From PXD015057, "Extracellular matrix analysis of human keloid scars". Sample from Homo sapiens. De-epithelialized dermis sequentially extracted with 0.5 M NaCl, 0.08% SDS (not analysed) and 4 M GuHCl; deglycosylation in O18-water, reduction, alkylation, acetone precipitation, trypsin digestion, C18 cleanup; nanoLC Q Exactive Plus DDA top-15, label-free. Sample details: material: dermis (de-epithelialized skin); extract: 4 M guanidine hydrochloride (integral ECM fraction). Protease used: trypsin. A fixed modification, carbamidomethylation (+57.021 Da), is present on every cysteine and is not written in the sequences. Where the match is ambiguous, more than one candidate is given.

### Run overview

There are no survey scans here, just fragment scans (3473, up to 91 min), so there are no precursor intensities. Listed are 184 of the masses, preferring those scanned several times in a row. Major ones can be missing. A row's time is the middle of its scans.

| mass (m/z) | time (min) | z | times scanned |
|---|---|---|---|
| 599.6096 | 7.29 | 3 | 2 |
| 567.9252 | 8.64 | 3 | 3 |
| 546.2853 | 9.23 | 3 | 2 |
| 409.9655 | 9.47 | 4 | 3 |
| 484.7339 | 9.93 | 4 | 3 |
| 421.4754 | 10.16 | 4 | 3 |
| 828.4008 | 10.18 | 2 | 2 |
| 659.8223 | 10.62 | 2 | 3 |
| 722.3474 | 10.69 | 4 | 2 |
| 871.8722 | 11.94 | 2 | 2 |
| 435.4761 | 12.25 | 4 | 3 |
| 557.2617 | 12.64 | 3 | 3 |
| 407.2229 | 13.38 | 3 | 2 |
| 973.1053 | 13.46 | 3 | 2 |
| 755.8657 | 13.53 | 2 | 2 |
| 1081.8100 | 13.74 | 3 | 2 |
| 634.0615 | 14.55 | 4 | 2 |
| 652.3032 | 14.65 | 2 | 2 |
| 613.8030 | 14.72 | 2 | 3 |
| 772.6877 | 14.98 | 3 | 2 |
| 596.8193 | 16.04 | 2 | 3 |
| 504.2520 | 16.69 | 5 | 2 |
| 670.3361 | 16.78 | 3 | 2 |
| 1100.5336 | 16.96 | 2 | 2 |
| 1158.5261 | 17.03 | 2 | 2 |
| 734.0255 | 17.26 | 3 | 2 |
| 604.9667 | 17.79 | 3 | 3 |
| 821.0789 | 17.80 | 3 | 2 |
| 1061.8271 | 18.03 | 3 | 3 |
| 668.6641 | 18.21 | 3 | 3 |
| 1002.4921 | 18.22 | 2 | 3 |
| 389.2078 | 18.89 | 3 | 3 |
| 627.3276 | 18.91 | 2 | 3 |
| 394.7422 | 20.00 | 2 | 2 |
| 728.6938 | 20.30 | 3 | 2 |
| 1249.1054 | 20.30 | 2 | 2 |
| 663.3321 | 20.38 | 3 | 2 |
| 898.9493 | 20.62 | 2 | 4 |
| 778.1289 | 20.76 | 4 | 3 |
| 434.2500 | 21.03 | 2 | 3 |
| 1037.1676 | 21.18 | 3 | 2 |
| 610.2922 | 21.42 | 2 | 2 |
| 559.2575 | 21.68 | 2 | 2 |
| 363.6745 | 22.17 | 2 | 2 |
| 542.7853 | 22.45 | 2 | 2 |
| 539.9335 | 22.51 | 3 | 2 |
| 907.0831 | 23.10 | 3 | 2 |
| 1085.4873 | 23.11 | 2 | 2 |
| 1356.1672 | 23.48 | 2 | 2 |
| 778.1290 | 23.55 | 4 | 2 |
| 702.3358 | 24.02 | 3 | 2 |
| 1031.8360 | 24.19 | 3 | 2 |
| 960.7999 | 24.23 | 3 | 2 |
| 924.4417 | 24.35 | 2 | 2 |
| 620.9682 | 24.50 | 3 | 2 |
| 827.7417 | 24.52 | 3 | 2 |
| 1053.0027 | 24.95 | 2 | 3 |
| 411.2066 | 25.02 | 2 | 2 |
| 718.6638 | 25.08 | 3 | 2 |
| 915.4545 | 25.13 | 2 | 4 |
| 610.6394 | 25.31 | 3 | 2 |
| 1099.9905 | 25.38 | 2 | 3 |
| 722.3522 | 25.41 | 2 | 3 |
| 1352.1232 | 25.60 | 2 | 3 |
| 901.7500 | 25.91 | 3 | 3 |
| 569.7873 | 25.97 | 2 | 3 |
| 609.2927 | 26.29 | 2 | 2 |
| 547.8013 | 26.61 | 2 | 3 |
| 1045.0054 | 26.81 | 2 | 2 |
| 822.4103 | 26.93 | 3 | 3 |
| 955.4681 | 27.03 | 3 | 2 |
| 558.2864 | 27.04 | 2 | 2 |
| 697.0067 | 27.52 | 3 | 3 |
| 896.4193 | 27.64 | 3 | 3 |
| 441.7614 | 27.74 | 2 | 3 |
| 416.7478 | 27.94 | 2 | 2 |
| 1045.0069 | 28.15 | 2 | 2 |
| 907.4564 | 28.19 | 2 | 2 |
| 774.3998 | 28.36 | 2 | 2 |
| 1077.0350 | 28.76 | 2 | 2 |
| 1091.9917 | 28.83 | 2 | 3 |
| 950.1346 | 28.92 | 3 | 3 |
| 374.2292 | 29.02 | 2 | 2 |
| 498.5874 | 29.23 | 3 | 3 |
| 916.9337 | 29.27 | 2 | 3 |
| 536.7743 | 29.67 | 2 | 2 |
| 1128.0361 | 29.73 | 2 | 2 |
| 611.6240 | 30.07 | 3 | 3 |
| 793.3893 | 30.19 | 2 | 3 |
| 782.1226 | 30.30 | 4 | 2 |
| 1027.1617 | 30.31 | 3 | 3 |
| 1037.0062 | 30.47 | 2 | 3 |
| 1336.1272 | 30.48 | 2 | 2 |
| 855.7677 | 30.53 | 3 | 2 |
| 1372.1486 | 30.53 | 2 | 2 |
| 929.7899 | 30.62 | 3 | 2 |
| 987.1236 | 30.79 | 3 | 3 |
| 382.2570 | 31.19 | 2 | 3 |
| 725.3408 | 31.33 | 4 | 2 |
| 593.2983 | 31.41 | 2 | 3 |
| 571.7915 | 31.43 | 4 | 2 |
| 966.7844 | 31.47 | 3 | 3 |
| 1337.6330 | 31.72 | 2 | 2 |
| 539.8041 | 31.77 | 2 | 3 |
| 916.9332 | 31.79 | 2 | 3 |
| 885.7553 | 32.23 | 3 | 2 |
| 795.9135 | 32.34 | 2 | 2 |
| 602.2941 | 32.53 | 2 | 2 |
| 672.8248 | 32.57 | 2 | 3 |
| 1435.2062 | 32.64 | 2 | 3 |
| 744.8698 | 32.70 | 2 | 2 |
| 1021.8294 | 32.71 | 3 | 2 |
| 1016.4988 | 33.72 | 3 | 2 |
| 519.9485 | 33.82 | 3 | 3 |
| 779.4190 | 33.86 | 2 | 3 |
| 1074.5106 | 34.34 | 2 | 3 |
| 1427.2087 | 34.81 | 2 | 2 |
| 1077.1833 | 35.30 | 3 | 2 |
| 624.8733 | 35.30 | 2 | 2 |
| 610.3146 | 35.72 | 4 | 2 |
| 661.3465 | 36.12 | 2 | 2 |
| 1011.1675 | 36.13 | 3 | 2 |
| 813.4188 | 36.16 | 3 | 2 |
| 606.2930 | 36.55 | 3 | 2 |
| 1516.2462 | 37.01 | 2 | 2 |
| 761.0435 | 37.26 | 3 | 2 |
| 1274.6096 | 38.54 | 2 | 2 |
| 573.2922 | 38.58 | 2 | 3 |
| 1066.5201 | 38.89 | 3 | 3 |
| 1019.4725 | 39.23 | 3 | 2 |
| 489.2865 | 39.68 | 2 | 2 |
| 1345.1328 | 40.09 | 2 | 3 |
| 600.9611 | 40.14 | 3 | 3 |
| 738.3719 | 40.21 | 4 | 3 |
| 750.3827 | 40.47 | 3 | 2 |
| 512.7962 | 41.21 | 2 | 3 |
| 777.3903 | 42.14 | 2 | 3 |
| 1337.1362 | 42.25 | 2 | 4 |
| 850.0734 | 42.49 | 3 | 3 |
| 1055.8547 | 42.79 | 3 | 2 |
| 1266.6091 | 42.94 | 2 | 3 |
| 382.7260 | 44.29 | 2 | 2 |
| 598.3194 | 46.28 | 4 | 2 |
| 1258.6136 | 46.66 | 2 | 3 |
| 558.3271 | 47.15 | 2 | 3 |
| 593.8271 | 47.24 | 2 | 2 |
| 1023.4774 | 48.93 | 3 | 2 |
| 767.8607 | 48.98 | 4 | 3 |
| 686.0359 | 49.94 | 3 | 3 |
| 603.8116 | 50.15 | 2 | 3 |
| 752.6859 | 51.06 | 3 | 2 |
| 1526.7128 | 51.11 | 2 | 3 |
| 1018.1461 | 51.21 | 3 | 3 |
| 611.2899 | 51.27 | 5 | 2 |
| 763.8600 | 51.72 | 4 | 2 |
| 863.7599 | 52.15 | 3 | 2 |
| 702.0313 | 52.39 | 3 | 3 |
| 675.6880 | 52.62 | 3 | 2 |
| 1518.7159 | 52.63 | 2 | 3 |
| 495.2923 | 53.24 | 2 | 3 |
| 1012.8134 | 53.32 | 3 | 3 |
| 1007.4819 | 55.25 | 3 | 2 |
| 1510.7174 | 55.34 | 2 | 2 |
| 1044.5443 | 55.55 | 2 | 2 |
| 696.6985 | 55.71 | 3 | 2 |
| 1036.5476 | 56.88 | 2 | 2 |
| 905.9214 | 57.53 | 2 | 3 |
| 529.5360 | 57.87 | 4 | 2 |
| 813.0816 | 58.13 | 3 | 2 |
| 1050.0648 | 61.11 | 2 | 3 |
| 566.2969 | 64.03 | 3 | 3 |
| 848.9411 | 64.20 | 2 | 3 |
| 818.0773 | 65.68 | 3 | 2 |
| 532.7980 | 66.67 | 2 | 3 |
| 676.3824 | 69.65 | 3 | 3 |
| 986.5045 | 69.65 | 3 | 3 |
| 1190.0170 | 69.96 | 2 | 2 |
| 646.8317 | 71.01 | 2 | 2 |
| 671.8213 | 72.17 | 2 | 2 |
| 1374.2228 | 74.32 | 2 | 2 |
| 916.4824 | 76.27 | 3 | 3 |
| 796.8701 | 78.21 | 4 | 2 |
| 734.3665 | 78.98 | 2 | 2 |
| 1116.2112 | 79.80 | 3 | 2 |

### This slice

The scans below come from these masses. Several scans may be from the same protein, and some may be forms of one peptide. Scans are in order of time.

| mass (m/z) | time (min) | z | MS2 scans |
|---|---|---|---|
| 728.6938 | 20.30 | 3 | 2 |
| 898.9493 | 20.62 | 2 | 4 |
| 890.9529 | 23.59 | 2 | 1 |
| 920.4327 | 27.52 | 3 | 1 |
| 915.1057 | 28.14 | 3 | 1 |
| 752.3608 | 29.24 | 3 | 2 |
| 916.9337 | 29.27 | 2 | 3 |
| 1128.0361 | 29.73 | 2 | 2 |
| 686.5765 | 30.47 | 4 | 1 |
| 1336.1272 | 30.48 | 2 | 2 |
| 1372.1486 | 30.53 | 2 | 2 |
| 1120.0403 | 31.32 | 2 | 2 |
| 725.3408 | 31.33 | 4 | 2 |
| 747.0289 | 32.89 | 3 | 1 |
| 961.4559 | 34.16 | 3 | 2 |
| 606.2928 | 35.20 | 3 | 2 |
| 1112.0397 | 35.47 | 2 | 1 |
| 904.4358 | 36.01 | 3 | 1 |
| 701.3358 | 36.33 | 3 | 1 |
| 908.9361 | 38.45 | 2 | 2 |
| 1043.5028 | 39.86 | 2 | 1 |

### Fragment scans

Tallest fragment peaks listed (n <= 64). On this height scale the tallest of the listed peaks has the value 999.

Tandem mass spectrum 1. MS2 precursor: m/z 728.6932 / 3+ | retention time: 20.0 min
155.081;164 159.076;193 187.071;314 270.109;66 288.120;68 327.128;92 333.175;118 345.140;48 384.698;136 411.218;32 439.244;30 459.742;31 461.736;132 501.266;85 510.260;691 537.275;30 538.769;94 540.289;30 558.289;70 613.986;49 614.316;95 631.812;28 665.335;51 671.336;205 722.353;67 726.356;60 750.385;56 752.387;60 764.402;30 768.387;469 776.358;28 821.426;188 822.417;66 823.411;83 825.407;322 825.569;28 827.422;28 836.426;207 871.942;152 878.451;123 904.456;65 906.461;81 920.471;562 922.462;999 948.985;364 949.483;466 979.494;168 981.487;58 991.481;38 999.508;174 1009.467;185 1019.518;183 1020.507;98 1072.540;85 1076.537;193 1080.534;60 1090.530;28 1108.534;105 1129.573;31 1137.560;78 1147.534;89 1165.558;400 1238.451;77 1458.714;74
Top candidate: GETGPAGRPGEVGPPGPP(+15.99)GPAGEK, probability 0.75
Fragment ions: 333.175 -> y3 +GEK, 501.266 -> y5 +PA, 558.289 -> y6 +G, 671.336 -> y7 +P(+15.99), 768.387 -> y8 +P, 384.698 -> y8^2+, 825.407 -> y9 +G, 922.462 -> y10 +P, 461.736 -> y10^2+, 1019.518 -> y11 +P, 510.260 -> y11^2+, 1076.537 -> y12 +G, 538.769 -> y12^2+, 1458.714 -> y16, 836.426 -> y18^2+ +GR, 871.942 -> y19^2+ +A, 920.471 -> y20^2+ +P, 948.985 -> y21^2+ +G, 999.508 -> y22^2+ +T, 187.071 -> b2 +GE, 288.120 -> b3 +T, 345.140 -> b4 +G, 726.356 -> b8, 823.411 -> b9 +P, 1009.467 -> b11 +GE, 1108.534 -> b12 +V, 1165.558 -> b13 +G, 631.812 -> b14^2+ +P, 750.385 -> y8-H2O, 904.456 -> y10-H2O, 827.422 -> y18-H2O^2+, 270.109 -> b3-H2O, 327.128 -> b4-H2O, 1090.530 -> b12-H2O, 159.076 -> a2, 1137.560 -> a13, 155.081 -> internal-GP, 949.483 -> y21^2+ isotope

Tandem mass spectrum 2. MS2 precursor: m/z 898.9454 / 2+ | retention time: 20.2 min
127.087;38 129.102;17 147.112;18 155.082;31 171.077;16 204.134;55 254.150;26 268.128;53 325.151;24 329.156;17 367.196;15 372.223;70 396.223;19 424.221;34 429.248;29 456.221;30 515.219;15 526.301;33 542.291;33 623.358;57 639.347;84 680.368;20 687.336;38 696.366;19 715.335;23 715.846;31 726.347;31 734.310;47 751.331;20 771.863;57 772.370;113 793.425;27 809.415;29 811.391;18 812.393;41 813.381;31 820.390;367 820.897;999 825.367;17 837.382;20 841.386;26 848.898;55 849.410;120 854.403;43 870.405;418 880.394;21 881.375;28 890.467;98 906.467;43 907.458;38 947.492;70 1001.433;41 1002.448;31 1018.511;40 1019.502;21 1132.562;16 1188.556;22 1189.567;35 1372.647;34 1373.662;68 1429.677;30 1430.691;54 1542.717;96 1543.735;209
Top candidate: VGPP(+15.99)GPSGNAGPPGPP(+15.99)GPAGK, probability 0.65; or VGPP(+15.99)GPSGNAGPP(+15.99)GPPGPAGK, probability 0.10
The site of the modification is ambiguous.
Fragment ions (top candidate): 147.112 -> y1 +K, 204.134 -> y2 +G, 372.223 -> y4 +PA, 429.248 -> y5 +G, 542.291 -> y6 +P(+15.99), 639.347 -> y7 +P, 696.366 -> y8 +G, 793.425 -> y9 +P, 890.467 -> y10 +P, 947.492 -> y11 +G, 1018.511 -> y12 +A, 1132.562 -> y13 +N, 1373.662 -> y16 +PSG, 687.336 -> y16^2+, 1430.691 -> y17 +G, 715.846 -> y17^2+, 1543.735 -> y18 +P(+15.99), 772.370 -> y18^2+, 820.897 -> y19^2+ +P, 849.410 -> y20^2+ +G, 254.150 -> b3 +VGP, 367.196 -> b4 +P(+15.99), 424.221 -> b5 +G, 812.393 -> y19-NH3^2+, 129.102 -> a2, 396.223 -> a5, 127.087 -> internal-GP-CO, 155.082 -> internal-GP, 171.077 -> internal-P(+15.99)G, 268.128 -> internal-GPP(+15.99), 325.151 -> internal-GPP(+15.99)G

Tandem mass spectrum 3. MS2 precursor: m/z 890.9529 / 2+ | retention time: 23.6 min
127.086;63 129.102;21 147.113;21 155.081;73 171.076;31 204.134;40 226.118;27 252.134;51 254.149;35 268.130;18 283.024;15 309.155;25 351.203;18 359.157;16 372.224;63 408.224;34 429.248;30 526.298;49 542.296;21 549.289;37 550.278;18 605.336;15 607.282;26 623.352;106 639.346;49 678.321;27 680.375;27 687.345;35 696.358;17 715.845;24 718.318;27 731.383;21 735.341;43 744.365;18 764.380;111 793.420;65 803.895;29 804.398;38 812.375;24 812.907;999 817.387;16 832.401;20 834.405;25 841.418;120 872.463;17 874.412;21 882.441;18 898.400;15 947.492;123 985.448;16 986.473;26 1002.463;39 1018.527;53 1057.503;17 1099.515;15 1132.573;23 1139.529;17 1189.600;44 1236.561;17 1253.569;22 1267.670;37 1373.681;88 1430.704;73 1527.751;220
Top candidate: VGPPGPSGNAGPP(+15.99)GPPGPAGK, probability 0.70
Fragment ions: 147.113 -> y1 +K, 204.134 -> y2 +G, 372.224 -> y4 +PA, 429.248 -> y5 +G, 526.298 -> y6 +P, 623.352 -> y7 +P, 680.375 -> y8 +G, 793.420 -> y9 +P(+15.99), 947.492 -> y11 +GP, 1018.527 -> y12 +A, 1132.573 -> y13 +N, 1189.600 -> y14 +G, 1373.681 -> y16 +PS, 687.345 -> y16^2+, 1430.704 -> y17 +G, 1527.751 -> y18 +P, 764.380 -> y18^2+, 812.907 -> y19^2+ +P, 841.418 -> y20^2+ +G, 254.149 -> b3 +VGP, 351.203 -> b4 +P, 408.224 -> b5 +G, 834.405 -> b10, 803.895 -> y19-H2O^2+, 804.398 -> y19-NH3^2+, 817.387 -> b10-NH3, 874.412 -> b11-NH3, 129.102 -> a2, 882.441 -> precursor-NH3^2+, 127.086 -> internal-GP-CO, 155.081 -> internal-GP, 171.076 -> internal-P(+15.99)G, 226.118 -> internal-AGP, 252.134 -> internal-GPP, 268.130 -> internal-GPP(+15.99), 309.155 -> internal-GPPG

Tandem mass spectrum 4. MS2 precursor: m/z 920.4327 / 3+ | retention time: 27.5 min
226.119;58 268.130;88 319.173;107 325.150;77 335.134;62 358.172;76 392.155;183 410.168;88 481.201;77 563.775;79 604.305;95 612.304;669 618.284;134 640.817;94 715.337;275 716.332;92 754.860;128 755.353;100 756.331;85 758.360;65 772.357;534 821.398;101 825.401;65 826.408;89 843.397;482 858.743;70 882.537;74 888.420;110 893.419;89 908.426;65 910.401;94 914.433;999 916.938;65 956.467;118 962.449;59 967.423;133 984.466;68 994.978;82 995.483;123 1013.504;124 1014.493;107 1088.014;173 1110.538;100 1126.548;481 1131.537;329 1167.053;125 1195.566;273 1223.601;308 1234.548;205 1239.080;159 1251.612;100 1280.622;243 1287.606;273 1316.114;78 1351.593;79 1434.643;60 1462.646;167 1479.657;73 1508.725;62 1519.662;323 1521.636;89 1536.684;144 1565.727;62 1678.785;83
Top candidate: QGPSGASGERGPP(+15.99)GPMGPP(+15.99)GLAGPP(+15.99)GESGR, probability 0.70
Fragment ions: 319.173 -> y3 +SGR, 618.284 -> y6 +P(+15.99)GE, 715.337 -> y7 +P, 358.172 -> y7^2+, 772.357 -> y8 +G, 843.397 -> y9 +A, 956.467 -> y10 +L, 1013.504 -> y11 +G, 1126.548 -> y12 +P(+15.99), 563.775 -> y12^2+, 1223.601 -> y13 +P, 612.304 -> y13^2+, 1280.622 -> y14 +G, 640.817 -> y14^2+, 1508.725 -> y16 +PM, 754.860 -> y16^2+, 1565.727 -> y17 +G, 1678.785 -> y18 +P(+15.99), 888.420 -> y19^2+ +P, 916.938 -> y20^2+ +G, 994.978 -> y21^2+ +R, 1088.014 -> y23^2+ +GE, 1131.537 -> y24^2+ +S, 1167.053 -> y25^2+ +A, 1195.566 -> y26^2+ +G, 1239.080 -> y27^2+ +S, 1287.606 -> y28^2+ +P, 858.743 -> y28^3+, 1316.114 -> y29^2+ +G, 1479.657 -> b16, 1536.684 -> b17 +G, 995.483 -> y11-H2O, 908.426 -> y20-NH3^2+, 410.168 -> b5-NH3, 481.201 -> b6-NH3, 910.401 -> b10-NH3, 967.423 -> b11-NH3, 1234.548 -> b14-NH3, 1462.646 -> b16-NH3, 1519.662 -> b17-NH3, 914.433 -> precursor-H2O^3+, 226.119 -> internal-AGP, 268.130 -> internal-GPP(+15.99), 325.150 -> internal-GPP(+15.99)G

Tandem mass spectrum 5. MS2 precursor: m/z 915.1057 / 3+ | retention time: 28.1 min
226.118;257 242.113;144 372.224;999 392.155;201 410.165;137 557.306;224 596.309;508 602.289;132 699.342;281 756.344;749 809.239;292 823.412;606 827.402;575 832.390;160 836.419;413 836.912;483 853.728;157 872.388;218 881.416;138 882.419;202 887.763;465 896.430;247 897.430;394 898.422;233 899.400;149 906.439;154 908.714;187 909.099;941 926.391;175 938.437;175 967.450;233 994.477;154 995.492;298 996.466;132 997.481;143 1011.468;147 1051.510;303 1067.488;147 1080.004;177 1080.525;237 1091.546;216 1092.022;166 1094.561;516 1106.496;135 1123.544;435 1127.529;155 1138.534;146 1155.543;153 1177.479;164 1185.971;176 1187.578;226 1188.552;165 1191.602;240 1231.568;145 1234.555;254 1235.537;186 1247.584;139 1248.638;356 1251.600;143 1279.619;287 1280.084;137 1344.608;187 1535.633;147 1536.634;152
Top candidate: QGPSGASGERGPP(+15.99)GP(+15.99)MGPPGLAGPPGESGR, probability 0.20; or QGPSGASGERGP(+15.99)P(+15.99)GPMGPPGLAGPPGESGR, probability 0.10; or QGPSGASGERGPP(+15.99)GPM(+15.99)GPPGLAGPPGESGR, probability 0.10
The site of the modification is ambiguous.
Fragment ions (top candidate): 602.289 -> y6, 699.342 -> y7 +P, 827.402 -> y9 +AG, 1094.561 -> y12 +PGL, 1191.602 -> y13 +P, 596.309 -> y13^2+, 1248.638 -> y14 +G, 1051.510 -> y22^2+, 1080.004 -> y23^2+ +G, 1123.544 -> y24^2+ +S, 1187.578 -> y26^2+ +GA, 1279.619 -> y28^2+ +PS, 994.477 -> b22^2+, 410.165 -> b5-NH3, 1234.555 -> b14-NH3, 1535.633 -> b17-NH3, 1247.584 -> b28-H2O^2+, 909.099 -> precursor-H2O^3+, 226.118 -> internal-AGP, 242.113 -> internal-GPS, 1536.634 -> b17-NH3 isotope

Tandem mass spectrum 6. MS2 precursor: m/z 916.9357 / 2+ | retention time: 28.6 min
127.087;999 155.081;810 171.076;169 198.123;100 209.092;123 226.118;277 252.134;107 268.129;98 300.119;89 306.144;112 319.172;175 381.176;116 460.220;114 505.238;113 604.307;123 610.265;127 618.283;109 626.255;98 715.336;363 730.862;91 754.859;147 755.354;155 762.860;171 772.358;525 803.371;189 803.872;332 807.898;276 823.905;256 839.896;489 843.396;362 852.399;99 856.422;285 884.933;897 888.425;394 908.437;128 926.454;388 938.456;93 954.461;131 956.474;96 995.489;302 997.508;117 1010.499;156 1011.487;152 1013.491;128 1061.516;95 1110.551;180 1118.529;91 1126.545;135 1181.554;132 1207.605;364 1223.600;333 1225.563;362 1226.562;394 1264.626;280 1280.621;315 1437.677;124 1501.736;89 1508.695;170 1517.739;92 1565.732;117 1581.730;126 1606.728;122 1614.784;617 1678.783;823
Top candidate: GPP(+15.99)GP(+15.99)MGPPGLAGPP(+15.99)GESGR, probability 0.30; or GPP(+15.99)GPM(+15.99)GPPGLAGPP(+15.99)GESGR, probability 0.25; or GPP(+15.99)GPMGPP(+15.99)GLAGPP(+15.99)GESGR, probability 0.15
The site of the modification is ambiguous.
Fragment ions (top candidate): 319.172 -> y3 +SGR, 505.238 -> y5 +GE, 618.283 -> y6 +P(+15.99), 715.336 -> y7 +P, 772.358 -> y8 +G, 843.396 -> y9 +A, 956.474 -> y10 +L, 1013.491 -> y11 +G, 1110.551 -> y12 +P, 1207.605 -> y13 +P, 604.307 -> y13^2+, 1264.626 -> y14 +G, 754.859 -> y16^2+ +P(+15.99)M, 1565.732 -> y17 +G, 1678.783 -> y18 +P(+15.99), 839.896 -> y18^2+, 888.425 -> y19^2+ +P, 155.081 -> b2 +GP, 268.129 -> b3 +P(+15.99), 626.255 -> b7, 1061.516 -> b12, 1118.529 -> b13 +G, 995.489 -> y11-H2O, 127.087 -> a2, 171.076 -> internal-P(+15.99)G, 226.118 -> internal-AGP, 252.134 -> internal-GPP, 300.119 -> internal-P(+15.99)GE, 381.176 -> internal-PP(+15.99)GP(+15.99), 755.354 -> y16^2+ isotope

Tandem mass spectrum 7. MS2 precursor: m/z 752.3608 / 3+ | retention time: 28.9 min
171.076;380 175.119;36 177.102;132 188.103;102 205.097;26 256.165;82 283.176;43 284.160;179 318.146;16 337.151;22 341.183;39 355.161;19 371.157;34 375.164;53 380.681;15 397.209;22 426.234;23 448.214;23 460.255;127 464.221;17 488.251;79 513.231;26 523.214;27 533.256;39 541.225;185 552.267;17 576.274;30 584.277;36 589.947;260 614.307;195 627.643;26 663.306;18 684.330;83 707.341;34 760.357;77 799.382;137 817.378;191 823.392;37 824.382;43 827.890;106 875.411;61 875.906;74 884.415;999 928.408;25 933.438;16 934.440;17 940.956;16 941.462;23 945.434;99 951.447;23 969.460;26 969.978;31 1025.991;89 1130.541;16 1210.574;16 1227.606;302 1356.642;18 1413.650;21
Top candidate: GFP(+15.99)GLP(+15.99)GPSGEPGKQGPSGASGER, probability 0.90
Fragment ions: 175.119 -> y1 +R, 448.214 -> y4 +SGE, 576.274 -> y6 +GA, 663.306 -> y7 +S, 760.357 -> y8 +P, 380.681 -> y8^2+, 817.378 -> y9 +G, 945.434 -> y10 +Q, 1130.541 -> y12 +GK, 1227.606 -> y13 +P, 614.307 -> y13^2+, 1356.642 -> y14 +E, 1413.650 -> y15 +G, 707.341 -> y15^2+, 799.382 -> y17^2+ +PS, 827.890 -> y18^2+ +G, 884.415 -> y19^2+ +P(+15.99), 940.956 -> y20^2+ +L, 969.460 -> y21^2+ +G, 1025.991 -> y22^2+ +P(+15.99), 684.330 -> y22^3+, 205.097 -> b2 +GF, 318.146 -> b3 +P(+15.99), 375.164 -> b4 +G, 488.251 -> b5 +L, 928.408 -> y10-NH3, 464.221 -> y10-H2O^2+, 1210.574 -> y13-NH3, 875.411 -> y19-H2O^2+, 875.906 -> y19-NH3^2+, 824.382 -> b9-H2O, 177.102 -> a2, 460.255 -> a5, 171.076 -> internal-P(+15.99)G, 283.176 -> internal-PGK, 284.160 -> internal-P(+15.99)GL, 341.183 -> internal-GLP(+15.99)G, 355.161 -> internal-P(+15.99)GPS, 371.157 -> internal-PSGE, 397.209 -> internal-P(+15.99)GLP(+15.99), 541.225 -> internal-P(+15.99)GPSGE, 941.462 -> y20^2+ isotope

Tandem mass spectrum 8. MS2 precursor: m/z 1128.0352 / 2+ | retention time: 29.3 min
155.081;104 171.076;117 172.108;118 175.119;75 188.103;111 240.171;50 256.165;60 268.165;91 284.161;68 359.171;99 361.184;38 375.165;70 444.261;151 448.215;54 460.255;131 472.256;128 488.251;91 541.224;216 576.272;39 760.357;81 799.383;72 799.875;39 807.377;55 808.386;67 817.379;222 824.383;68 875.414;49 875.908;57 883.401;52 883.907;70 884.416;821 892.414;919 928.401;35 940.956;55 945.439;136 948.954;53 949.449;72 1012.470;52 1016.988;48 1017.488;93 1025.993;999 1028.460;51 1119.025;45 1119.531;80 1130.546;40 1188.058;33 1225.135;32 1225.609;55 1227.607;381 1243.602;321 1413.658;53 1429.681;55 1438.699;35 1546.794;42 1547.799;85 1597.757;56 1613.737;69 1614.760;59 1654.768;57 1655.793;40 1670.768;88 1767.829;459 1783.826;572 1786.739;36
Top candidate: GFP(+15.99)GLP(+15.99)GPSGEPGKQGPSGASGER, probability 0.30; or GFPGLP(+15.99)GPSGEP(+15.99)GKQGPSGASGER, probability 0.25; or GFP(+15.99)GLPGPSGEP(+15.99)GKQGPSGASGER, probability 0.10
The site of the modification is ambiguous.
Fragment ions (top candidate): 175.119 -> y1 +R, 361.184 -> y3 +GE, 448.215 -> y4 +S, 576.272 -> y6 +GA, 760.357 -> y8 +PS, 817.379 -> y9 +G, 945.439 -> y10 +Q, 1130.546 -> y12 +GK, 1227.607 -> y13 +P, 1413.658 -> y15 +GE, 1597.757 -> y17 +PS, 799.383 -> y17^2+, 1654.768 -> y18 +G, 1767.829 -> y19 +P(+15.99), 884.416 -> y19^2+, 940.956 -> y20^2+ +L, 1025.993 -> y22^2+ +P(+15.99)G, 375.165 -> b4, 488.251 -> b5 +L, 1028.460 -> b11, 1438.699 -> b15, 928.401 -> y10-NH3, 875.414 -> y19-H2O^2+, 875.908 -> y19-NH3^2+, 1016.988 -> y22-H2O^2+, 1017.488 -> y22-NH3^2+, 460.255 -> a5, 1119.025 -> precursor-H2O^2+, 1119.531 -> precursor-NH3^2+, 155.081 -> internal-GP, 171.076 -> internal-P(+15.99)G, 284.161 -> internal-P(+15.99)GL, 541.224 -> internal-P(+15.99)GPSGE

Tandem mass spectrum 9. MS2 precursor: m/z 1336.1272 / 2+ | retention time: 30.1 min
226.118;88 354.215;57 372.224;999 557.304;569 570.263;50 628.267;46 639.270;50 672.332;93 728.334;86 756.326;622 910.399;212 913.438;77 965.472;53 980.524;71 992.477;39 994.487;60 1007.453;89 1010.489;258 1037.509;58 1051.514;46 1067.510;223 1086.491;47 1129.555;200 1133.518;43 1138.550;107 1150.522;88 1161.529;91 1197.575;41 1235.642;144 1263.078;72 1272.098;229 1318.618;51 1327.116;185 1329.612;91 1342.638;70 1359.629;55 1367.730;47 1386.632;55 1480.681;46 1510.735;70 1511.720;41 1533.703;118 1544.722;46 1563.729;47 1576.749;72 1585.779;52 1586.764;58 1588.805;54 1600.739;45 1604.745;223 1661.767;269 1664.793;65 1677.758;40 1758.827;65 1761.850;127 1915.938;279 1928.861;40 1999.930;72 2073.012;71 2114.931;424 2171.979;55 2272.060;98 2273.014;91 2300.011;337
Top candidate: GAP(+15.99)GDRGEPGPPGPAGFAGPP(+15.99)GADGQPGAK, probability 0.65
Fragment ions: 372.224 -> y4, 557.304 -> y6 +GQ, 672.332 -> y7 +D, 913.438 -> y10 +P(+15.99)GA, 1010.489 -> y11 +P, 1067.510 -> y12 +G, 1138.550 -> y13 +A, 1342.638 -> y15 +GF, 1510.735 -> y17 +PA, 1664.793 -> y19 +PG, 1761.850 -> y20 +P, 1915.938 -> y22 +PG, 1051.514 -> y24^2+ +GE, 1129.555 -> y25^2+ +R, 1272.098 -> y28^2+ +P(+15.99)GD, 570.263 -> b6, 756.326 -> b8 +GE, 910.399 -> b10 +PG, 1007.453 -> b11 +P, 1161.529 -> b13 +PG, 1329.612 -> b15 +PA, 1386.632 -> b16 +G, 1533.703 -> b17 +F, 1604.745 -> b18 +A, 1661.767 -> b19 +G, 1758.827 -> b20 +P, 1928.861 -> b22 +P(+15.99)G, 1999.930 -> b23 +A, 2114.931 -> b24 +D, 2171.979 -> b25 +G, 1086.491 -> b25^2+, 2300.011 -> b26 +Q, 1150.522 -> b26^2+, 1263.078 -> b29^2+ +PGA, 354.215 -> y4-H2O, 992.477 -> y11-H2O, 728.334 -> a8, 1576.749 -> a18, 1327.116 -> precursor-H2O^2+, 226.118 -> internal-QP, 628.267 -> internal-P(+15.99)GDRGE

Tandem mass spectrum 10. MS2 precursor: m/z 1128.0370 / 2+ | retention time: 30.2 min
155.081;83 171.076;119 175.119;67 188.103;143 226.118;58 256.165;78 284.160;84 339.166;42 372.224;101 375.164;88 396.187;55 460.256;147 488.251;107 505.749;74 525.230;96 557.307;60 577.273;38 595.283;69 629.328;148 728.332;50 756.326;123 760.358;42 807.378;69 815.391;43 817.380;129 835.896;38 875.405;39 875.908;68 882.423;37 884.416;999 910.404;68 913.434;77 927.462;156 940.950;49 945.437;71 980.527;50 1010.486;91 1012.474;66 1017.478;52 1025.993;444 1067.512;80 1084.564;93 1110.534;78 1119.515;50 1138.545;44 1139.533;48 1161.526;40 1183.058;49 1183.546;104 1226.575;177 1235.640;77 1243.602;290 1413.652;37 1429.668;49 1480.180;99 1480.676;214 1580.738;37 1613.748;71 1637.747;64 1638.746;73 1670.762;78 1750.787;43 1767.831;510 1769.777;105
Top candidate: GFP(+15.99)GLPGPSGEP(+15.99)GKQGPSGASGER, probability 0.40
Fragment ions: 175.119 -> y1 +R, 760.358 -> y8, 817.380 -> y9 +G, 945.437 -> y10 +Q, 1243.602 -> y13 +P(+15.99)GK, 1429.668 -> y15 +GE, 1613.748 -> y17 +PS, 807.378 -> y17^2+, 1670.762 -> y18 +G, 835.896 -> y18^2+, 1767.831 -> y19 +P, 884.416 -> y19^2+, 940.950 -> y20^2+ +L, 1025.993 -> y22^2+ +P(+15.99)G, 375.164 -> b4, 488.251 -> b5 +L, 1012.474 -> b11, 1226.575 -> y13-NH3, 1750.787 -> y19-NH3, 875.405 -> y19-H2O^2+, 875.908 -> y19-NH3^2+, 1017.478 -> y22-NH3^2+, 460.256 -> a5, 1119.515 -> precursor-NH3^2+, 155.081 -> internal-PG, 171.076 -> internal-P(+15.99)G, 284.160 -> internal-P(+15.99)GL, 339.166 -> internal-PGPS, 396.187 -> internal-PGPSG, 525.230 -> internal-PGPSGE

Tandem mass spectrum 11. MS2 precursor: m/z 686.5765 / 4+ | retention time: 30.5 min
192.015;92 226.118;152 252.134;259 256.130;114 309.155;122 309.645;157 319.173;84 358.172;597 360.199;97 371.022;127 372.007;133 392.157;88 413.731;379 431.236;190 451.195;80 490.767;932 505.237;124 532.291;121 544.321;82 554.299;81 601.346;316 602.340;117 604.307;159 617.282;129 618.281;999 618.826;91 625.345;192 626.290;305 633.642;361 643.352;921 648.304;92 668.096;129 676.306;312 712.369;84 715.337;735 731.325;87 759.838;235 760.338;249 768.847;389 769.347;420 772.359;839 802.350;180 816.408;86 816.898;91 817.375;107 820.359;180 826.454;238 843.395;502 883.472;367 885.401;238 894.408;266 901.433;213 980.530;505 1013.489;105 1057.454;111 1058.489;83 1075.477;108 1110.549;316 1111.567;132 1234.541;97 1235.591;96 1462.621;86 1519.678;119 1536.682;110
Top candidate: QGPSGASGERGPP(+15.99)GPMGPPGLAGPP(+15.99)GESGR, probability 0.35
Fragment ions: 319.173 -> y3 +SGR, 505.237 -> y5 +GE, 618.281 -> y6 +P(+15.99), 309.645 -> y6^2+, 715.337 -> y7 +P, 358.172 -> y7^2+, 772.359 -> y8 +G, 843.395 -> y9 +A, 1110.549 -> y12 +PGL, 604.307 -> y13^2+ +P, 626.290 -> b14^2+, 1536.682 -> b17 +PMG, 768.847 -> b17^2+, 817.375 -> b18^2+ +P, 894.408 -> b20^2+ +PG, 1234.541 -> b14-NH3, 617.282 -> b14-H2O^2+, 731.325 -> b16-H2O^2+, 759.838 -> b17-H2O^2+, 760.338 -> b17-NH3^2+, 885.401 -> b20-H2O^2+, 226.118 -> internal-AGP, 252.134 -> internal-GPP, 309.155 -> internal-GPPG, 769.347 -> b17^2+ isotope

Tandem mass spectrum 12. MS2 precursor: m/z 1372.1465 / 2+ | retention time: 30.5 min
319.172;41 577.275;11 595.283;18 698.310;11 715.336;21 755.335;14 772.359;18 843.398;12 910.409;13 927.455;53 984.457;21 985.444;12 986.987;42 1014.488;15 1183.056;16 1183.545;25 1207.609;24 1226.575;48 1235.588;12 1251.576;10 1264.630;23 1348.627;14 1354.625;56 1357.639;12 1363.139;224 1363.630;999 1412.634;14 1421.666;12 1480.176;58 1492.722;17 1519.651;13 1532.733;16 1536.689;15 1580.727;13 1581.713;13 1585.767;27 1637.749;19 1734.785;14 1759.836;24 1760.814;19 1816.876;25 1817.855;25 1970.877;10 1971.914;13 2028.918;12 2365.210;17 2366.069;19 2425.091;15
Top candidate: QGPSGASGERGPP(+15.99)GPMGPPGLAGPP(+15.99)GESGR, probability 0.35
Fragment ions: 319.172 -> y3 +SGR, 715.336 -> y7, 772.359 -> y8 +G, 843.398 -> y9 +A, 1207.609 -> y13, 1264.630 -> y14 +G, 1492.722 -> y16 +PM, 1759.836 -> y19 +PP(+15.99)G, 1816.876 -> y20 +G, 986.987 -> y21^2+ +R, 984.457 -> b11, 1251.576 -> b14 +PP(+15.99)G, 1348.627 -> b15 +P, 1536.689 -> b17 +MG, 1971.914 -> b22, 2425.091 -> b27, 698.310 -> y7-NH3, 755.335 -> y8-NH3, 1532.733 -> y17-NH3, 910.409 -> b10-NH3, 1519.651 -> b17-NH3, 1363.139 -> precursor-H2O^2+, 1363.630 -> precursor-NH3^2+

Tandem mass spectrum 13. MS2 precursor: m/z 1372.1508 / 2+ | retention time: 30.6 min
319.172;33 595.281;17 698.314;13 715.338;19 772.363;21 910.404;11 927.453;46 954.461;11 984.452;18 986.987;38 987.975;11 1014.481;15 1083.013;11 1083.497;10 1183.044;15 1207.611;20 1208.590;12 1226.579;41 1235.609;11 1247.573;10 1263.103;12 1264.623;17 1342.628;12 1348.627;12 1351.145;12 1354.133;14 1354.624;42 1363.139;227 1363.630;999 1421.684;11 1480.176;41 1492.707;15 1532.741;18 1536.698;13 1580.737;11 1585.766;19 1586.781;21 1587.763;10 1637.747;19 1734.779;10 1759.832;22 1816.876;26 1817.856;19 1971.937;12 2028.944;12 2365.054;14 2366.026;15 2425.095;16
Top candidate: QGPSGASGERGPP(+15.99)GPMGPPGLAGPP(+15.99)GESGR, probability 0.35
Fragment ions: 319.172 -> y3 +SGR, 715.338 -> y7, 772.363 -> y8 +G, 1207.611 -> y13, 1264.623 -> y14 +G, 1492.707 -> y16 +PM, 1759.832 -> y19 +PP(+15.99)G, 1816.876 -> y20 +G, 986.987 -> y21^2+ +R, 984.452 -> b11, 1348.627 -> b15, 1536.698 -> b17 +MG, 1971.937 -> b22, 2028.944 -> b23 +G, 2425.095 -> b27, 698.314 -> y7-NH3, 1532.741 -> y17-NH3, 910.404 -> b10-NH3, 1247.573 -> b28-H2O^2+, 1363.139 -> precursor-H2O^2+, 1363.630 -> precursor-NH3^2+

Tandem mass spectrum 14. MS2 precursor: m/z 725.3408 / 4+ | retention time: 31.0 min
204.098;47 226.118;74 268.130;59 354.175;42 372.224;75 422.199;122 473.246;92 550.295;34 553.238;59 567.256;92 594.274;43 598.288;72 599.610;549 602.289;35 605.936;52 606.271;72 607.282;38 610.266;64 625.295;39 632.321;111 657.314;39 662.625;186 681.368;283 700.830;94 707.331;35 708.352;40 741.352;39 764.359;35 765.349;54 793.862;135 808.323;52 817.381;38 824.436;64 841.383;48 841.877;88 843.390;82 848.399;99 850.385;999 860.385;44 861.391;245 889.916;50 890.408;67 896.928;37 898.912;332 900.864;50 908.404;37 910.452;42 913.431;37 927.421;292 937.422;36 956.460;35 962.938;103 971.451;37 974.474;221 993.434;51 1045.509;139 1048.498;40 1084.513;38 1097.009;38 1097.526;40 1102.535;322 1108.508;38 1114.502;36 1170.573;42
Top candidate: GPP(+15.99)GPMGPPGLAGPP(+15.99)GESGREGAP(+15.99)GAEGSPGR, probability 0.40; or GPPGPMGPP(+15.99)GLAGPP(+15.99)GESGREGAP(+15.99)GAEGSPGR, probability 0.20; or GPPGPM(+15.99)GPPGLAGPP(+15.99)GESGREGAP(+15.99)GAEGSPGR, probability 0.10
The site of the modification is ambiguous.
Fragment ions (top candidate): 473.246 -> y5, 602.289 -> y6 +E, 843.390 -> y9 +P(+15.99)GA, 971.451 -> y11 +GA, 657.314 -> y14^2+ +GRE, 700.830 -> y15^2+ +S, 765.349 -> y16^2+ +E, 793.862 -> y17^2+ +G, 850.385 -> y18^2+ +P(+15.99), 567.256 -> y18^3+, 898.912 -> y19^2+ +P, 599.610 -> y19^3+, 927.421 -> y20^2+ +G, 962.938 -> y21^2+ +A, 268.130 -> b3 +GPP(+15.99), 422.199 -> b5 +GP, 553.238 -> b6 +M, 610.266 -> b7 +G, 861.391 -> b10 +PPG, 974.474 -> b11 +L, 1045.509 -> b12 +A, 1102.535 -> b13 +G, 841.383 -> y18-H2O^2+, 841.877 -> y18-NH3^2+, 889.916 -> y19-H2O^2+, 890.408 -> y19-NH3^2+, 956.460 -> b11-H2O, 1084.513 -> b13-H2O, 226.118 -> internal-AGP

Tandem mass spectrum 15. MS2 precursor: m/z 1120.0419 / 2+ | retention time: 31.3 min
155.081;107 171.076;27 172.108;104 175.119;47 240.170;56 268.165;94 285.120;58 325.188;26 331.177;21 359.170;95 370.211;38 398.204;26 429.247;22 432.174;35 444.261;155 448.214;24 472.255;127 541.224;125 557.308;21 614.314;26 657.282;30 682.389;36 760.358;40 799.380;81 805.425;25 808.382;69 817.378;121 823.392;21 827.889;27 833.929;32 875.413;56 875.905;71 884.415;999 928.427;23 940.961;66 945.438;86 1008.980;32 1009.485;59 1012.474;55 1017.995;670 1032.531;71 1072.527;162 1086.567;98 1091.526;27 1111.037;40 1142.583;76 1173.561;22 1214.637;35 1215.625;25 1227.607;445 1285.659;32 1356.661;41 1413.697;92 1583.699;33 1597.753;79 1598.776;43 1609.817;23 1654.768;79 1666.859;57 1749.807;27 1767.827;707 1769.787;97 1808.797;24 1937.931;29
Relative to scan 7, the neutral mass is about 15.99 Da lighter. Recurring here: that scan's y9, y10, y13, y14, y17^2+, y18^2+, y19^2+ and y20^2+. Moved by the same mass, divided by the ion's charge: that scan's b4 to 359.170, b5 to 472.255, y22^2+ to 1017.995.
Top candidate: GFPGLP(+15.99)GPSGEPGKQGPSGASGER, probability 0.90
Fragment ions: 175.119 -> y1 +R, 448.214 -> y4 +SGE, 760.358 -> y8, 817.378 -> y9 +G, 945.438 -> y10 +Q, 1227.607 -> y13 +PGK, 1356.661 -> y14 +E, 1597.753 -> y17 +PSG, 799.380 -> y17^2+, 1654.768 -> y18 +G, 827.889 -> y18^2+, 1767.827 -> y19 +P(+15.99), 884.415 -> y19^2+, 940.961 -> y20^2+ +L, 1937.931 -> y21 +G, 1017.995 -> y22^2+ +P, 1091.526 -> y23^2+ +F, 359.170 -> b4, 472.255 -> b5 +L, 1012.474 -> b11, 1749.807 -> y19-H2O, 875.413 -> y19-H2O^2+, 875.905 -> y19-NH3^2+, 1008.980 -> y22-H2O^2+, 1009.485 -> y22-NH3^2+, 331.177 -> a4, 444.261 -> a5, 1111.037 -> precursor-H2O^2+, 155.081 -> internal-PG, 171.076 -> internal-P(+15.99)G, 268.165 -> internal-PGL, 541.224 -> internal-P(+15.99)GPSGE

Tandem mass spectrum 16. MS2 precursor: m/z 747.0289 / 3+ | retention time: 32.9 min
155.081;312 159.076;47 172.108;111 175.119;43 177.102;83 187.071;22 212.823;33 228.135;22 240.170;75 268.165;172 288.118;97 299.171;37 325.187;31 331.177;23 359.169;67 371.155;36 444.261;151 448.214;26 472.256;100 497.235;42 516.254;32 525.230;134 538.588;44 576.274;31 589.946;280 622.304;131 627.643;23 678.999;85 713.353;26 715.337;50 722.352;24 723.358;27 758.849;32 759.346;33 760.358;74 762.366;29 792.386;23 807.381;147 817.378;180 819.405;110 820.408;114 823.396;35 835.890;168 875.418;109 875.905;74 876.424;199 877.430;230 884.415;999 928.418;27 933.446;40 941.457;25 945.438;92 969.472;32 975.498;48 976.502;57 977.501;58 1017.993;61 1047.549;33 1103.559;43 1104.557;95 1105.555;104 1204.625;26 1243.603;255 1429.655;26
Same neutral mass as scan 15, in a different charge state, but 2 min later. A modification may sit on another residue here, which would move the fragments between the two sites. Recurring here: scan 15's b5, y1, y4, y8, y9, y10, y19^2+ and y22^2+.
Top candidate: GFPGLPGPSGEP(+15.99)GKQGPSGASGER, probability 0.75
Fragment ions: 175.119 -> y1 +R, 448.214 -> y4 +SGE, 576.274 -> y6 +GA, 760.358 -> y8 +PS, 817.378 -> y9 +G, 945.438 -> y10 +Q, 1243.603 -> y13 +P(+15.99)GK, 622.304 -> y13^2+, 1429.655 -> y15 +GE, 715.337 -> y15^2+, 758.849 -> y16^2+ +S, 807.381 -> y17^2+ +P, 835.890 -> y18^2+ +G, 884.415 -> y19^2+ +P, 969.472 -> y21^2+ +GL, 1017.993 -> y22^2+ +P, 678.999 -> y22^3+, 359.169 -> b4, 472.256 -> b5 +L, 928.418 -> y10-NH3, 875.418 -> y19-H2O^2+, 875.905 -> y19-NH3^2+, 823.396 -> b18-H2O^2+, 177.102 -> a2, 331.177 -> a4, 444.261 -> a5, 155.081 -> internal-PG, 159.076 -> internal-AS, 187.071 -> internal-GE, 268.165 -> internal-PGL, 299.171 -> internal-P(+15.99)GK, 325.187 -> internal-GLPG, 371.155 -> internal-PSGE, 525.230 -> internal-PGPSGE, 759.346 -> y16^2+ isotope

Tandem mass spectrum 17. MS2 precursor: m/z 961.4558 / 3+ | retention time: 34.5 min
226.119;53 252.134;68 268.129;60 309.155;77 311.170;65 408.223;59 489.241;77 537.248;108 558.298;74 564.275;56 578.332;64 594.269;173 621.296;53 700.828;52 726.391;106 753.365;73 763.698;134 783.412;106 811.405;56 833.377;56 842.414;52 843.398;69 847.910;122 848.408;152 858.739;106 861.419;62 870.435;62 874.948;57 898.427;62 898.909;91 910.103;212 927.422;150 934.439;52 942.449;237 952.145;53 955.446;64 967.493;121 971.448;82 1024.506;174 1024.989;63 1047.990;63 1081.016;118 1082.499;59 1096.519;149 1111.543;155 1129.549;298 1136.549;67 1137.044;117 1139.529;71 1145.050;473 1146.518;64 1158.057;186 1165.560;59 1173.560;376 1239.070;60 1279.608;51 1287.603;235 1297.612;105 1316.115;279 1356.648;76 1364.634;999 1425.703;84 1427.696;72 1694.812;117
Top candidate: GPPGPMGPPGLAGPP(+15.99)GESGREGAPGAEGSP(+15.99)GR, probability 0.35
Fragment ions: 489.241 -> y5, 843.398 -> y9, 971.448 -> y11 +GA, 700.828 -> y15^2+, 898.909 -> y19^2+, 927.422 -> y20^2+ +G, 1047.990 -> y23^2+ +GLA, 1096.519 -> y24^2+ +P, 1145.050 -> y25^2+ +P, 1173.560 -> y26^2+ +G, 1239.070 -> y27^2+ +M, 1287.603 -> y28^2+ +P, 1316.115 -> y29^2+ +G, 1364.634 -> y30^2+ +P, 942.449 -> y31^3+ +P, 252.134 -> b3 +GPP, 309.155 -> b4 +G, 537.248 -> b6 +PM, 594.269 -> b7 +G, 955.446 -> precursor-H2O^3+, 226.119 -> internal-AGP, 268.129 -> internal-GPP(+15.99)

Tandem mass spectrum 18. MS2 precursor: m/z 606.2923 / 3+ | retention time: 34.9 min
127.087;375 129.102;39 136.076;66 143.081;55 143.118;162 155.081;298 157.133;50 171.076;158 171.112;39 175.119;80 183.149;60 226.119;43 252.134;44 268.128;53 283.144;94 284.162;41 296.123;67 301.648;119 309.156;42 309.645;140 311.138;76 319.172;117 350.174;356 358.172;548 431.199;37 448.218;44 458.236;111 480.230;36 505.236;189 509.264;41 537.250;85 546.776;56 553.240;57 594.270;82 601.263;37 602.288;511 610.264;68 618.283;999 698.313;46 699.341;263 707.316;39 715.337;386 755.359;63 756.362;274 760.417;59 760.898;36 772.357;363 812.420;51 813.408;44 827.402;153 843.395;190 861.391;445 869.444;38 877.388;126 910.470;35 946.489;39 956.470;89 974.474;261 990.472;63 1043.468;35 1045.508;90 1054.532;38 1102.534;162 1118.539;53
Top candidate: GPPGPMGPP(+15.99)GLAGPP(+15.99)GESGR, probability 0.35; or GPP(+15.99)GPMGPPGLAGPP(+15.99)GESGR, probability 0.10; or GPPGPMGP(+15.99)PGLAGPP(+15.99)GESGR, probability 0.10; or GPPGP(+15.99)MGPPGLAGPP(+15.99)GESGR, probability 0.05
The site of the modification is ambiguous.
Fragment ions (top candidate): 175.119 -> y1 +R, 319.172 -> y3 +SG, 448.218 -> y4 +E, 505.236 -> y5 +G, 618.283 -> y6 +P(+15.99), 309.645 -> y6^2+, 715.337 -> y7 +P, 358.172 -> y7^2+, 772.357 -> y8 +G, 843.395 -> y9 +A, 956.470 -> y10 +L, 155.081 -> b2 +GP, 252.134 -> b3 +P, 309.156 -> b4 +G, 537.250 -> b6 +PM, 594.270 -> b7 +G, 861.391 -> b10 +PP(+15.99)G, 974.474 -> b11 +L, 1045.508 -> b12 +A, 1102.534 -> b13 +G, 698.313 -> y7-NH3, 127.087 -> a2, 143.081 -> internal-P(+15.99)G-CO, 143.118 -> internal-GL-CO, 171.076 -> internal-P(+15.99)G, 171.112 -> internal-GL, 226.119 -> internal-AGP, 268.128 -> internal-GPP(+15.99), 284.162 -> internal-P(+15.99)GL, 480.230 -> internal-PPGPM, 553.240 -> internal-PMGPP(+15.99)G

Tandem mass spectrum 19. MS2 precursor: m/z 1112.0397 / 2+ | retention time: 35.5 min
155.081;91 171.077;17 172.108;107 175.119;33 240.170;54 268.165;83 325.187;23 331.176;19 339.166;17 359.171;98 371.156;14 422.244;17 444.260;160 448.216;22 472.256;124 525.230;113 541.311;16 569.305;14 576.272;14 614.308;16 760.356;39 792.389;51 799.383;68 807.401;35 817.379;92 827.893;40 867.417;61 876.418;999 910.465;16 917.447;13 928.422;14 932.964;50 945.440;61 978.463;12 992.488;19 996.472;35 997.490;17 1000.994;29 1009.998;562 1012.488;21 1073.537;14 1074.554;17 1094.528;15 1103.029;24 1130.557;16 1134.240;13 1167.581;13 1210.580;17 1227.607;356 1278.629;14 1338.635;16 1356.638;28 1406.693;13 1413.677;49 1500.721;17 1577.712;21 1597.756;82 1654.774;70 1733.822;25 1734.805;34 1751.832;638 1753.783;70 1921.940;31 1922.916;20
Compared with scan 15, the neutral mass is about 16.00 Da lighter. Recurring here: that scan's y9, y10, y13, y14, y17, y17^2+, y18 and y18^2+. Shifted by that mass, divided by the ion's charge: scan 15's b11 to 996.472, y19 to 1751.832, y19^2+ to 876.418, y20^2+ to 932.964, y21 to 1921.940.
Top candidate: GFPGLPGPSGEPGKQGPSGASGER, probability 0.99
Fragment ions: 175.119 -> y1 +R, 448.216 -> y4 +SGE, 576.272 -> y6 +GA, 760.356 -> y8 +PS, 817.379 -> y9 +G, 945.440 -> y10 +Q, 1073.537 -> y11 +K, 1130.557 -> y12 +G, 1227.607 -> y13 +P, 614.308 -> y13^2+, 1356.638 -> y14 +E, 1413.677 -> y15 +G, 1500.721 -> y16 +S, 1597.756 -> y17 +P, 799.383 -> y17^2+, 1654.774 -> y18 +G, 827.893 -> y18^2+, 1751.832 -> y19 +P, 876.418 -> y19^2+, 932.964 -> y20^2+ +L, 1921.940 -> y21 +G, 1009.998 -> y22^2+ +P, 359.171 -> b4, 472.256 -> b5 +L, 569.305 -> b6 +P, 996.472 -> b11, 1406.693 -> b15, 928.422 -> y10-NH3, 1210.580 -> y13-NH3, 1338.635 -> y14-H2O, 1733.822 -> y19-H2O, 1734.805 -> y19-NH3, 867.417 -> y19-H2O^2+, 1000.994 -> y22-H2O^2+, 978.463 -> b11-H2O, 331.176 -> a4, 444.260 -> a5, 541.311 -> a6, 1103.029 -> precursor-H2O^2+, 155.081 -> internal-PG, 268.165 -> internal-PGL, 325.187 -> internal-GLPG, 339.166 -> internal-PGPS, 371.156 -> internal-PSGE, 525.230 -> internal-PGPSGE

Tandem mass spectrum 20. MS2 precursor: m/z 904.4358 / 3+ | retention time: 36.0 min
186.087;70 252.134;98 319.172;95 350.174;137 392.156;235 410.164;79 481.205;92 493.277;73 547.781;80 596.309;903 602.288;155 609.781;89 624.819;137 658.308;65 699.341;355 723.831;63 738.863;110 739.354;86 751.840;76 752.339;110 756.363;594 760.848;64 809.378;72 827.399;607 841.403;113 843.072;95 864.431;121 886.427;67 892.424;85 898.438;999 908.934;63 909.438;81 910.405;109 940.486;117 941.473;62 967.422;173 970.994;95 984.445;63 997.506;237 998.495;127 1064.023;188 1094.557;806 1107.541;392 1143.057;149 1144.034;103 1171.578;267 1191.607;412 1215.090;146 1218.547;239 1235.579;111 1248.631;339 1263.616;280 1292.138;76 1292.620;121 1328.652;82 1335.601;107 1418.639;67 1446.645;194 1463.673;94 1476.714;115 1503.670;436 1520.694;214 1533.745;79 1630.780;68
Top candidate: QGPSGASGERGPPGPMGPPGLAGPPGESGR, probability 0.99
Fragment ions: 319.172 -> y3 +SGR, 602.288 -> y6 +PGE, 699.341 -> y7 +P, 350.174 -> y7^2+, 756.363 -> y8 +G, 827.399 -> y9 +A, 940.486 -> y10 +L, 997.506 -> y11 +G, 1094.557 -> y12 +P, 547.781 -> y12^2+, 1191.607 -> y13 +P, 596.309 -> y13^2+, 1248.631 -> y14 +G, 624.819 -> y14^2+, 1476.714 -> y16 +PM, 738.863 -> y16^2+, 1533.745 -> y17 +G, 1630.780 -> y18 +P, 864.431 -> y19^2+ +P, 970.994 -> y21^2+ +RG, 1064.023 -> y23^2+ +GE, 1107.541 -> y24^2+ +S, 1143.057 -> y25^2+ +A, 1171.578 -> y26^2+ +G, 1215.090 -> y27^2+ +S, 1263.616 -> y28^2+ +P, 1292.138 -> y29^2+ +G, 186.087 -> b2 +QG, 984.445 -> b11, 1235.579 -> b14 +PPG, 1463.673 -> b16 +PM, 1520.694 -> b17 +G, 760.848 -> b17^2+, 809.378 -> b18^2+ +P, 410.164 -> b5-NH3, 481.205 -> b6-NH3, 910.405 -> b10-NH3, 967.422 -> b11-NH3, 1218.547 -> b14-NH3, 609.781 -> b14-NH3^2+, 658.308 -> b15-NH3^2+, 1446.645 -> b16-NH3, 723.831 -> b16-NH3^2+, 1503.670 -> b17-NH3, 751.840 -> b17-H2O^2+, 752.339 -> b17-NH3^2+, 898.438 -> precursor-H2O^3+, 252.134 -> internal-GPP, 493.277 -> internal-PPGLAG

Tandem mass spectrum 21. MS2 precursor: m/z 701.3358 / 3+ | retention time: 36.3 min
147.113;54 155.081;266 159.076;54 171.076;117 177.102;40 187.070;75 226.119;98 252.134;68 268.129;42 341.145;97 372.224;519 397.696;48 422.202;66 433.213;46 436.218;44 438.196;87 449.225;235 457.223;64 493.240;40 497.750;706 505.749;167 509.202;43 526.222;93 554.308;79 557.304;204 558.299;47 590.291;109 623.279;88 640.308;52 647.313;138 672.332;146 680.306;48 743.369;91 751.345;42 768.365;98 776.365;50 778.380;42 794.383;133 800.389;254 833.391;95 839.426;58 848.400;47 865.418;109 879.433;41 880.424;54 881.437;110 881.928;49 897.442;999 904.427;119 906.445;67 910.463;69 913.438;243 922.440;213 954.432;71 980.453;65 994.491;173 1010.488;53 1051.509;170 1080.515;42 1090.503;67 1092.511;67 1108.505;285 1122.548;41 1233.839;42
Top candidate: GEPGPP(+15.99)GPAGFAGPPGADGQPGAK, probability 0.65; or GEPGPPGP(+15.99)AGFAGPPGADGQPGAK, probability 0.05
The site of the modification is ambiguous.
Fragment ions (top candidate): 147.113 -> y1 +K, 372.224 -> y4 +PGA, 557.304 -> y6 +GQ, 672.332 -> y7 +D, 743.369 -> y8 +A, 800.389 -> y9 +G, 897.442 -> y10 +P, 449.225 -> y10^2+, 994.491 -> y11 +P, 497.750 -> y11^2+, 1051.509 -> y12 +G, 1122.548 -> y13 +A, 881.437 -> y20^2+, 187.070 -> b2 +GE, 341.145 -> b4 +PG, 438.196 -> b5 +P, 776.365 -> b9, 833.391 -> b10 +G, 980.453 -> b11 +F, 1108.505 -> b13 +AG, 879.433 -> y10-H2O, 880.424 -> y10-NH3, 1090.503 -> b13-H2O, 159.076 -> a2, 1080.515 -> a13, 155.081 -> internal-PG, 171.076 -> internal-P(+15.99)G, 226.119 -> internal-QP, 252.134 -> internal-PGP, 268.129 -> internal-GPP(+15.99), 422.202 -> internal-PGPP(+15.99)G, 436.218 -> internal-PP(+15.99)GPA, 493.240 -> internal-PP(+15.99)GPAG, 526.222 -> internal-PGADGQ

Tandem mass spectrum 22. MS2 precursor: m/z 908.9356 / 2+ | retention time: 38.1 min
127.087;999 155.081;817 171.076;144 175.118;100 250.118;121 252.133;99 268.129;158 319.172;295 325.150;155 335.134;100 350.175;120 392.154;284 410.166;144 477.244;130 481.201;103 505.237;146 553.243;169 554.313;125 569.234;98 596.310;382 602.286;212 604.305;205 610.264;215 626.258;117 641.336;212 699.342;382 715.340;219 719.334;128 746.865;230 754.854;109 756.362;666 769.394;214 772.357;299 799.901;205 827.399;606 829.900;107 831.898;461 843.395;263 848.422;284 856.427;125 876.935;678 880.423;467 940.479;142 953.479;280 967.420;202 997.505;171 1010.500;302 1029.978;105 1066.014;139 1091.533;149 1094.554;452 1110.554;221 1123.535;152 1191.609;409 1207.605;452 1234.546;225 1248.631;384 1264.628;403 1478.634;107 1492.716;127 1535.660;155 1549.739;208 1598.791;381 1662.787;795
Against scan 20, the neutral mass is about 894.43 Da lighter. The peaks in common include that scan's y3, y6, y7, y8, y9, y10 and y11.
Top candidate: GPP(+15.99)GPMGPP(+15.99)GLAGPPGESGR, probability 0.60; or GPP(+15.99)GPMGP(+15.99)PGLAGPPGESGR, probability 0.05
The site of the modification is ambiguous.
Fragment ions (top candidate): 175.118 -> y1 +R, 319.172 -> y3 +SG, 505.237 -> y5 +GE, 602.286 -> y6 +P, 699.342 -> y7 +P, 756.362 -> y8 +G, 827.399 -> y9 +A, 940.479 -> y10 +L, 997.505 -> y11 +G, 1110.554 -> y12 +P(+15.99), 1207.605 -> y13 +P, 604.305 -> y13^2+, 1264.628 -> y14 +G, 1492.716 -> y16 +PM, 746.865 -> y16^2+, 1549.739 -> y17 +G, 1662.787 -> y18 +P(+15.99), 831.898 -> y18^2+, 880.423 -> y19^2+ +P, 155.081 -> b2 +GP, 268.129 -> b3 +P(+15.99), 325.150 -> b4 +G, 553.243 -> b6 +PM, 610.264 -> b7 +G, 250.118 -> b3-H2O, 127.087 -> a2, 171.076 -> internal-P(+15.99)G, 252.133 -> internal-GPP

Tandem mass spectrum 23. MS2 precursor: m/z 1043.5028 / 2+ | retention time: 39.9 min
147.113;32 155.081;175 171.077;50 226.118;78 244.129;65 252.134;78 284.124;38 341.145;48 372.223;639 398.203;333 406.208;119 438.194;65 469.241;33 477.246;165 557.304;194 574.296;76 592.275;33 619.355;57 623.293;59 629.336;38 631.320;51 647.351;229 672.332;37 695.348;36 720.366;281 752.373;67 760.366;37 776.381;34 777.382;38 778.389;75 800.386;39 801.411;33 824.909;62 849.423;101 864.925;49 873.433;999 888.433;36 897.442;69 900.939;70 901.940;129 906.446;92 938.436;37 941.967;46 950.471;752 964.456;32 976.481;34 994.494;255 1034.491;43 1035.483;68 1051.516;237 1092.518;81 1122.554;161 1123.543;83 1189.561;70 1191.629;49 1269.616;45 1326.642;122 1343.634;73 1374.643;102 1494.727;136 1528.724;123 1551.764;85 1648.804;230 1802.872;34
Top candidate: GEPGPPGPAGFAGPPGADGQPGAK, probability 0.99
Fragment ions: 147.113 -> y1 +K, 372.223 -> y4 +PGA, 557.304 -> y6 +GQ, 672.332 -> y7 +D, 800.386 -> y9 +GA, 897.442 -> y10 +P, 994.494 -> y11 +P, 1051.516 -> y12 +G, 1122.554 -> y13 +A, 1269.616 -> y14 +F, 1326.642 -> y15 +G, 1494.727 -> y17 +PA, 1551.764 -> y18 +G, 776.381 -> y18^2+, 1648.804 -> y19 +P, 824.909 -> y19^2+, 873.433 -> y20^2+ +P, 1802.872 -> y21 +G, 901.940 -> y21^2+, 950.471 -> y22^2+ +P, 284.124 -> b3 +GEP, 341.145 -> b4 +G, 438.194 -> b5 +P, 592.275 -> b7 +PG, 760.366 -> b9 +PA, 964.456 -> b11 +GF, 1035.483 -> b12 +A, 1092.518 -> b13 +G, 1189.561 -> b14 +P, 1343.634 -> b16 +PG, 976.481 -> y11-H2O, 864.925 -> y20-NH3^2+, 941.967 -> y22-NH3^2+, 1034.491 -> precursor-H2O^2+, 155.081 -> internal-PG, 226.118 -> internal-QP, 252.134 -> internal-PGP, 406.208 -> internal-PGPPG, 477.246 -> internal-PPGPAG

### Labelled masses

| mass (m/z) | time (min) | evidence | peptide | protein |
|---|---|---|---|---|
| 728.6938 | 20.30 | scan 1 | GETGPAGRPGEVGPPGPP(+15.99)GPAGEK (uncertain) | COL1A1, if the peptide is right |
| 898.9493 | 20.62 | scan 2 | VGPP(+15.99)GPSGNAGPPGPP(+15.99)GPAGK (uncertain) | COL1A1, if the peptide is right |
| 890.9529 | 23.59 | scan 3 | VGPPGPSGNAGPP(+15.99)GPPGPAGK (uncertain) | COL1A1, if the peptide is right |
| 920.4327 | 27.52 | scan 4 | QGPSGASGERGPP(+15.99)GPMGPP(+15.99)GLAGPP(+15.99)GESGR (uncertain) | COL1A1, if the peptide is right |
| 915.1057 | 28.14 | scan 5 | QGPSGASGERGPP(+15.99)GP(+15.99)MGPPGLAGPPGESGR (only a guess) | COL1A1, if the peptide is right |
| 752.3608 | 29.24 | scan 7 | GFP(+15.99)GLP(+15.99)GPSGEPGKQGPSGASGER | COL1A1 |
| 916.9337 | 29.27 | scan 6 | GPP(+15.99)GP(+15.99)MGPPGLAGPP(+15.99)GESGR (only a guess) | COL1A1, if the peptide is right |
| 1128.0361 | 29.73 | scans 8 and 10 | GFP(+15.99)GLPGPSGEP(+15.99)GKQGPSGASGER (only a guess) | COL1A1, if the peptide is right |
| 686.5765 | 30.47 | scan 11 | QGPSGASGERGPP(+15.99)GPMGPPGLAGPP(+15.99)GESGR (only a guess) | COL1A1, if the peptide is right |
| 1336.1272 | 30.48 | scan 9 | GAP(+15.99)GDRGEPGPPGPAGFAGPP(+15.99)GADGQPGAK (uncertain) | COL1A1, if the peptide is right |
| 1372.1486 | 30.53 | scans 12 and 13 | QGPSGASGERGPP(+15.99)GPMGPPGLAGPP(+15.99)GESGR (only a guess) | COL1A1, if the peptide is right |
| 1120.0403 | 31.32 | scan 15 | GFPGLP(+15.99)GPSGEPGKQGPSGASGER | COL1A1 |
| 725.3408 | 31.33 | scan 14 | GPP(+15.99)GPMGPPGLAGPP(+15.99)GESGREGAP(+15.99)GAEGSPGR (only a guess) | COL1A1, if the peptide is right |
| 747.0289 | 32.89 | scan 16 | GFPGLPGPSGEP(+15.99)GKQGPSGASGER (uncertain) | COL1A1, if the peptide is right |
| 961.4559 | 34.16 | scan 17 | GPPGPMGPPGLAGPP(+15.99)GESGREGAPGAEGSP(+15.99)GR (only a guess) | COL1A1, if the peptide is right |
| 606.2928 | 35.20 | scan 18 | GPPGPMGPP(+15.99)GLAGPP(+15.99)GESGR (only a guess) | COL1A1, if the peptide is right |
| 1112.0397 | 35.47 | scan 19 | GFPGLPGPSGEPGKQGPSGASGER | COL1A1 |
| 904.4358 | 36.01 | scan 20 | QGPSGASGERGPPGPMGPPGLAGPPGESGR | COL1A1 |
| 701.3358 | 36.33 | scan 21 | GEPGPP(+15.99)GPAGFAGPPGADGQPGAK (uncertain) | COL1A1, if the peptide is right |
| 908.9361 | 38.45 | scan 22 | GPP(+15.99)GPMGPP(+15.99)GLAGPPGESGR (uncertain) | COL1A1, if the peptide is right |
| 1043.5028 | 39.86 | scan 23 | GEPGPPGPAGFAGPPGADGQPGAK | COL1A1 |

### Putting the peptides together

- Scans 7, 15, 19, 20 and 23: 3 peptides of Collagen alpha-1(I) chain (COL1A1, P02452). These scans cover residues 803-826 and 971-1014 of its 1464 residues. Scans 1, 2, 3, 4, 5, 6, 8, 9, 10, 11, 12, 13, 14, 16, 17, 18, 21 and 22 may belong here too.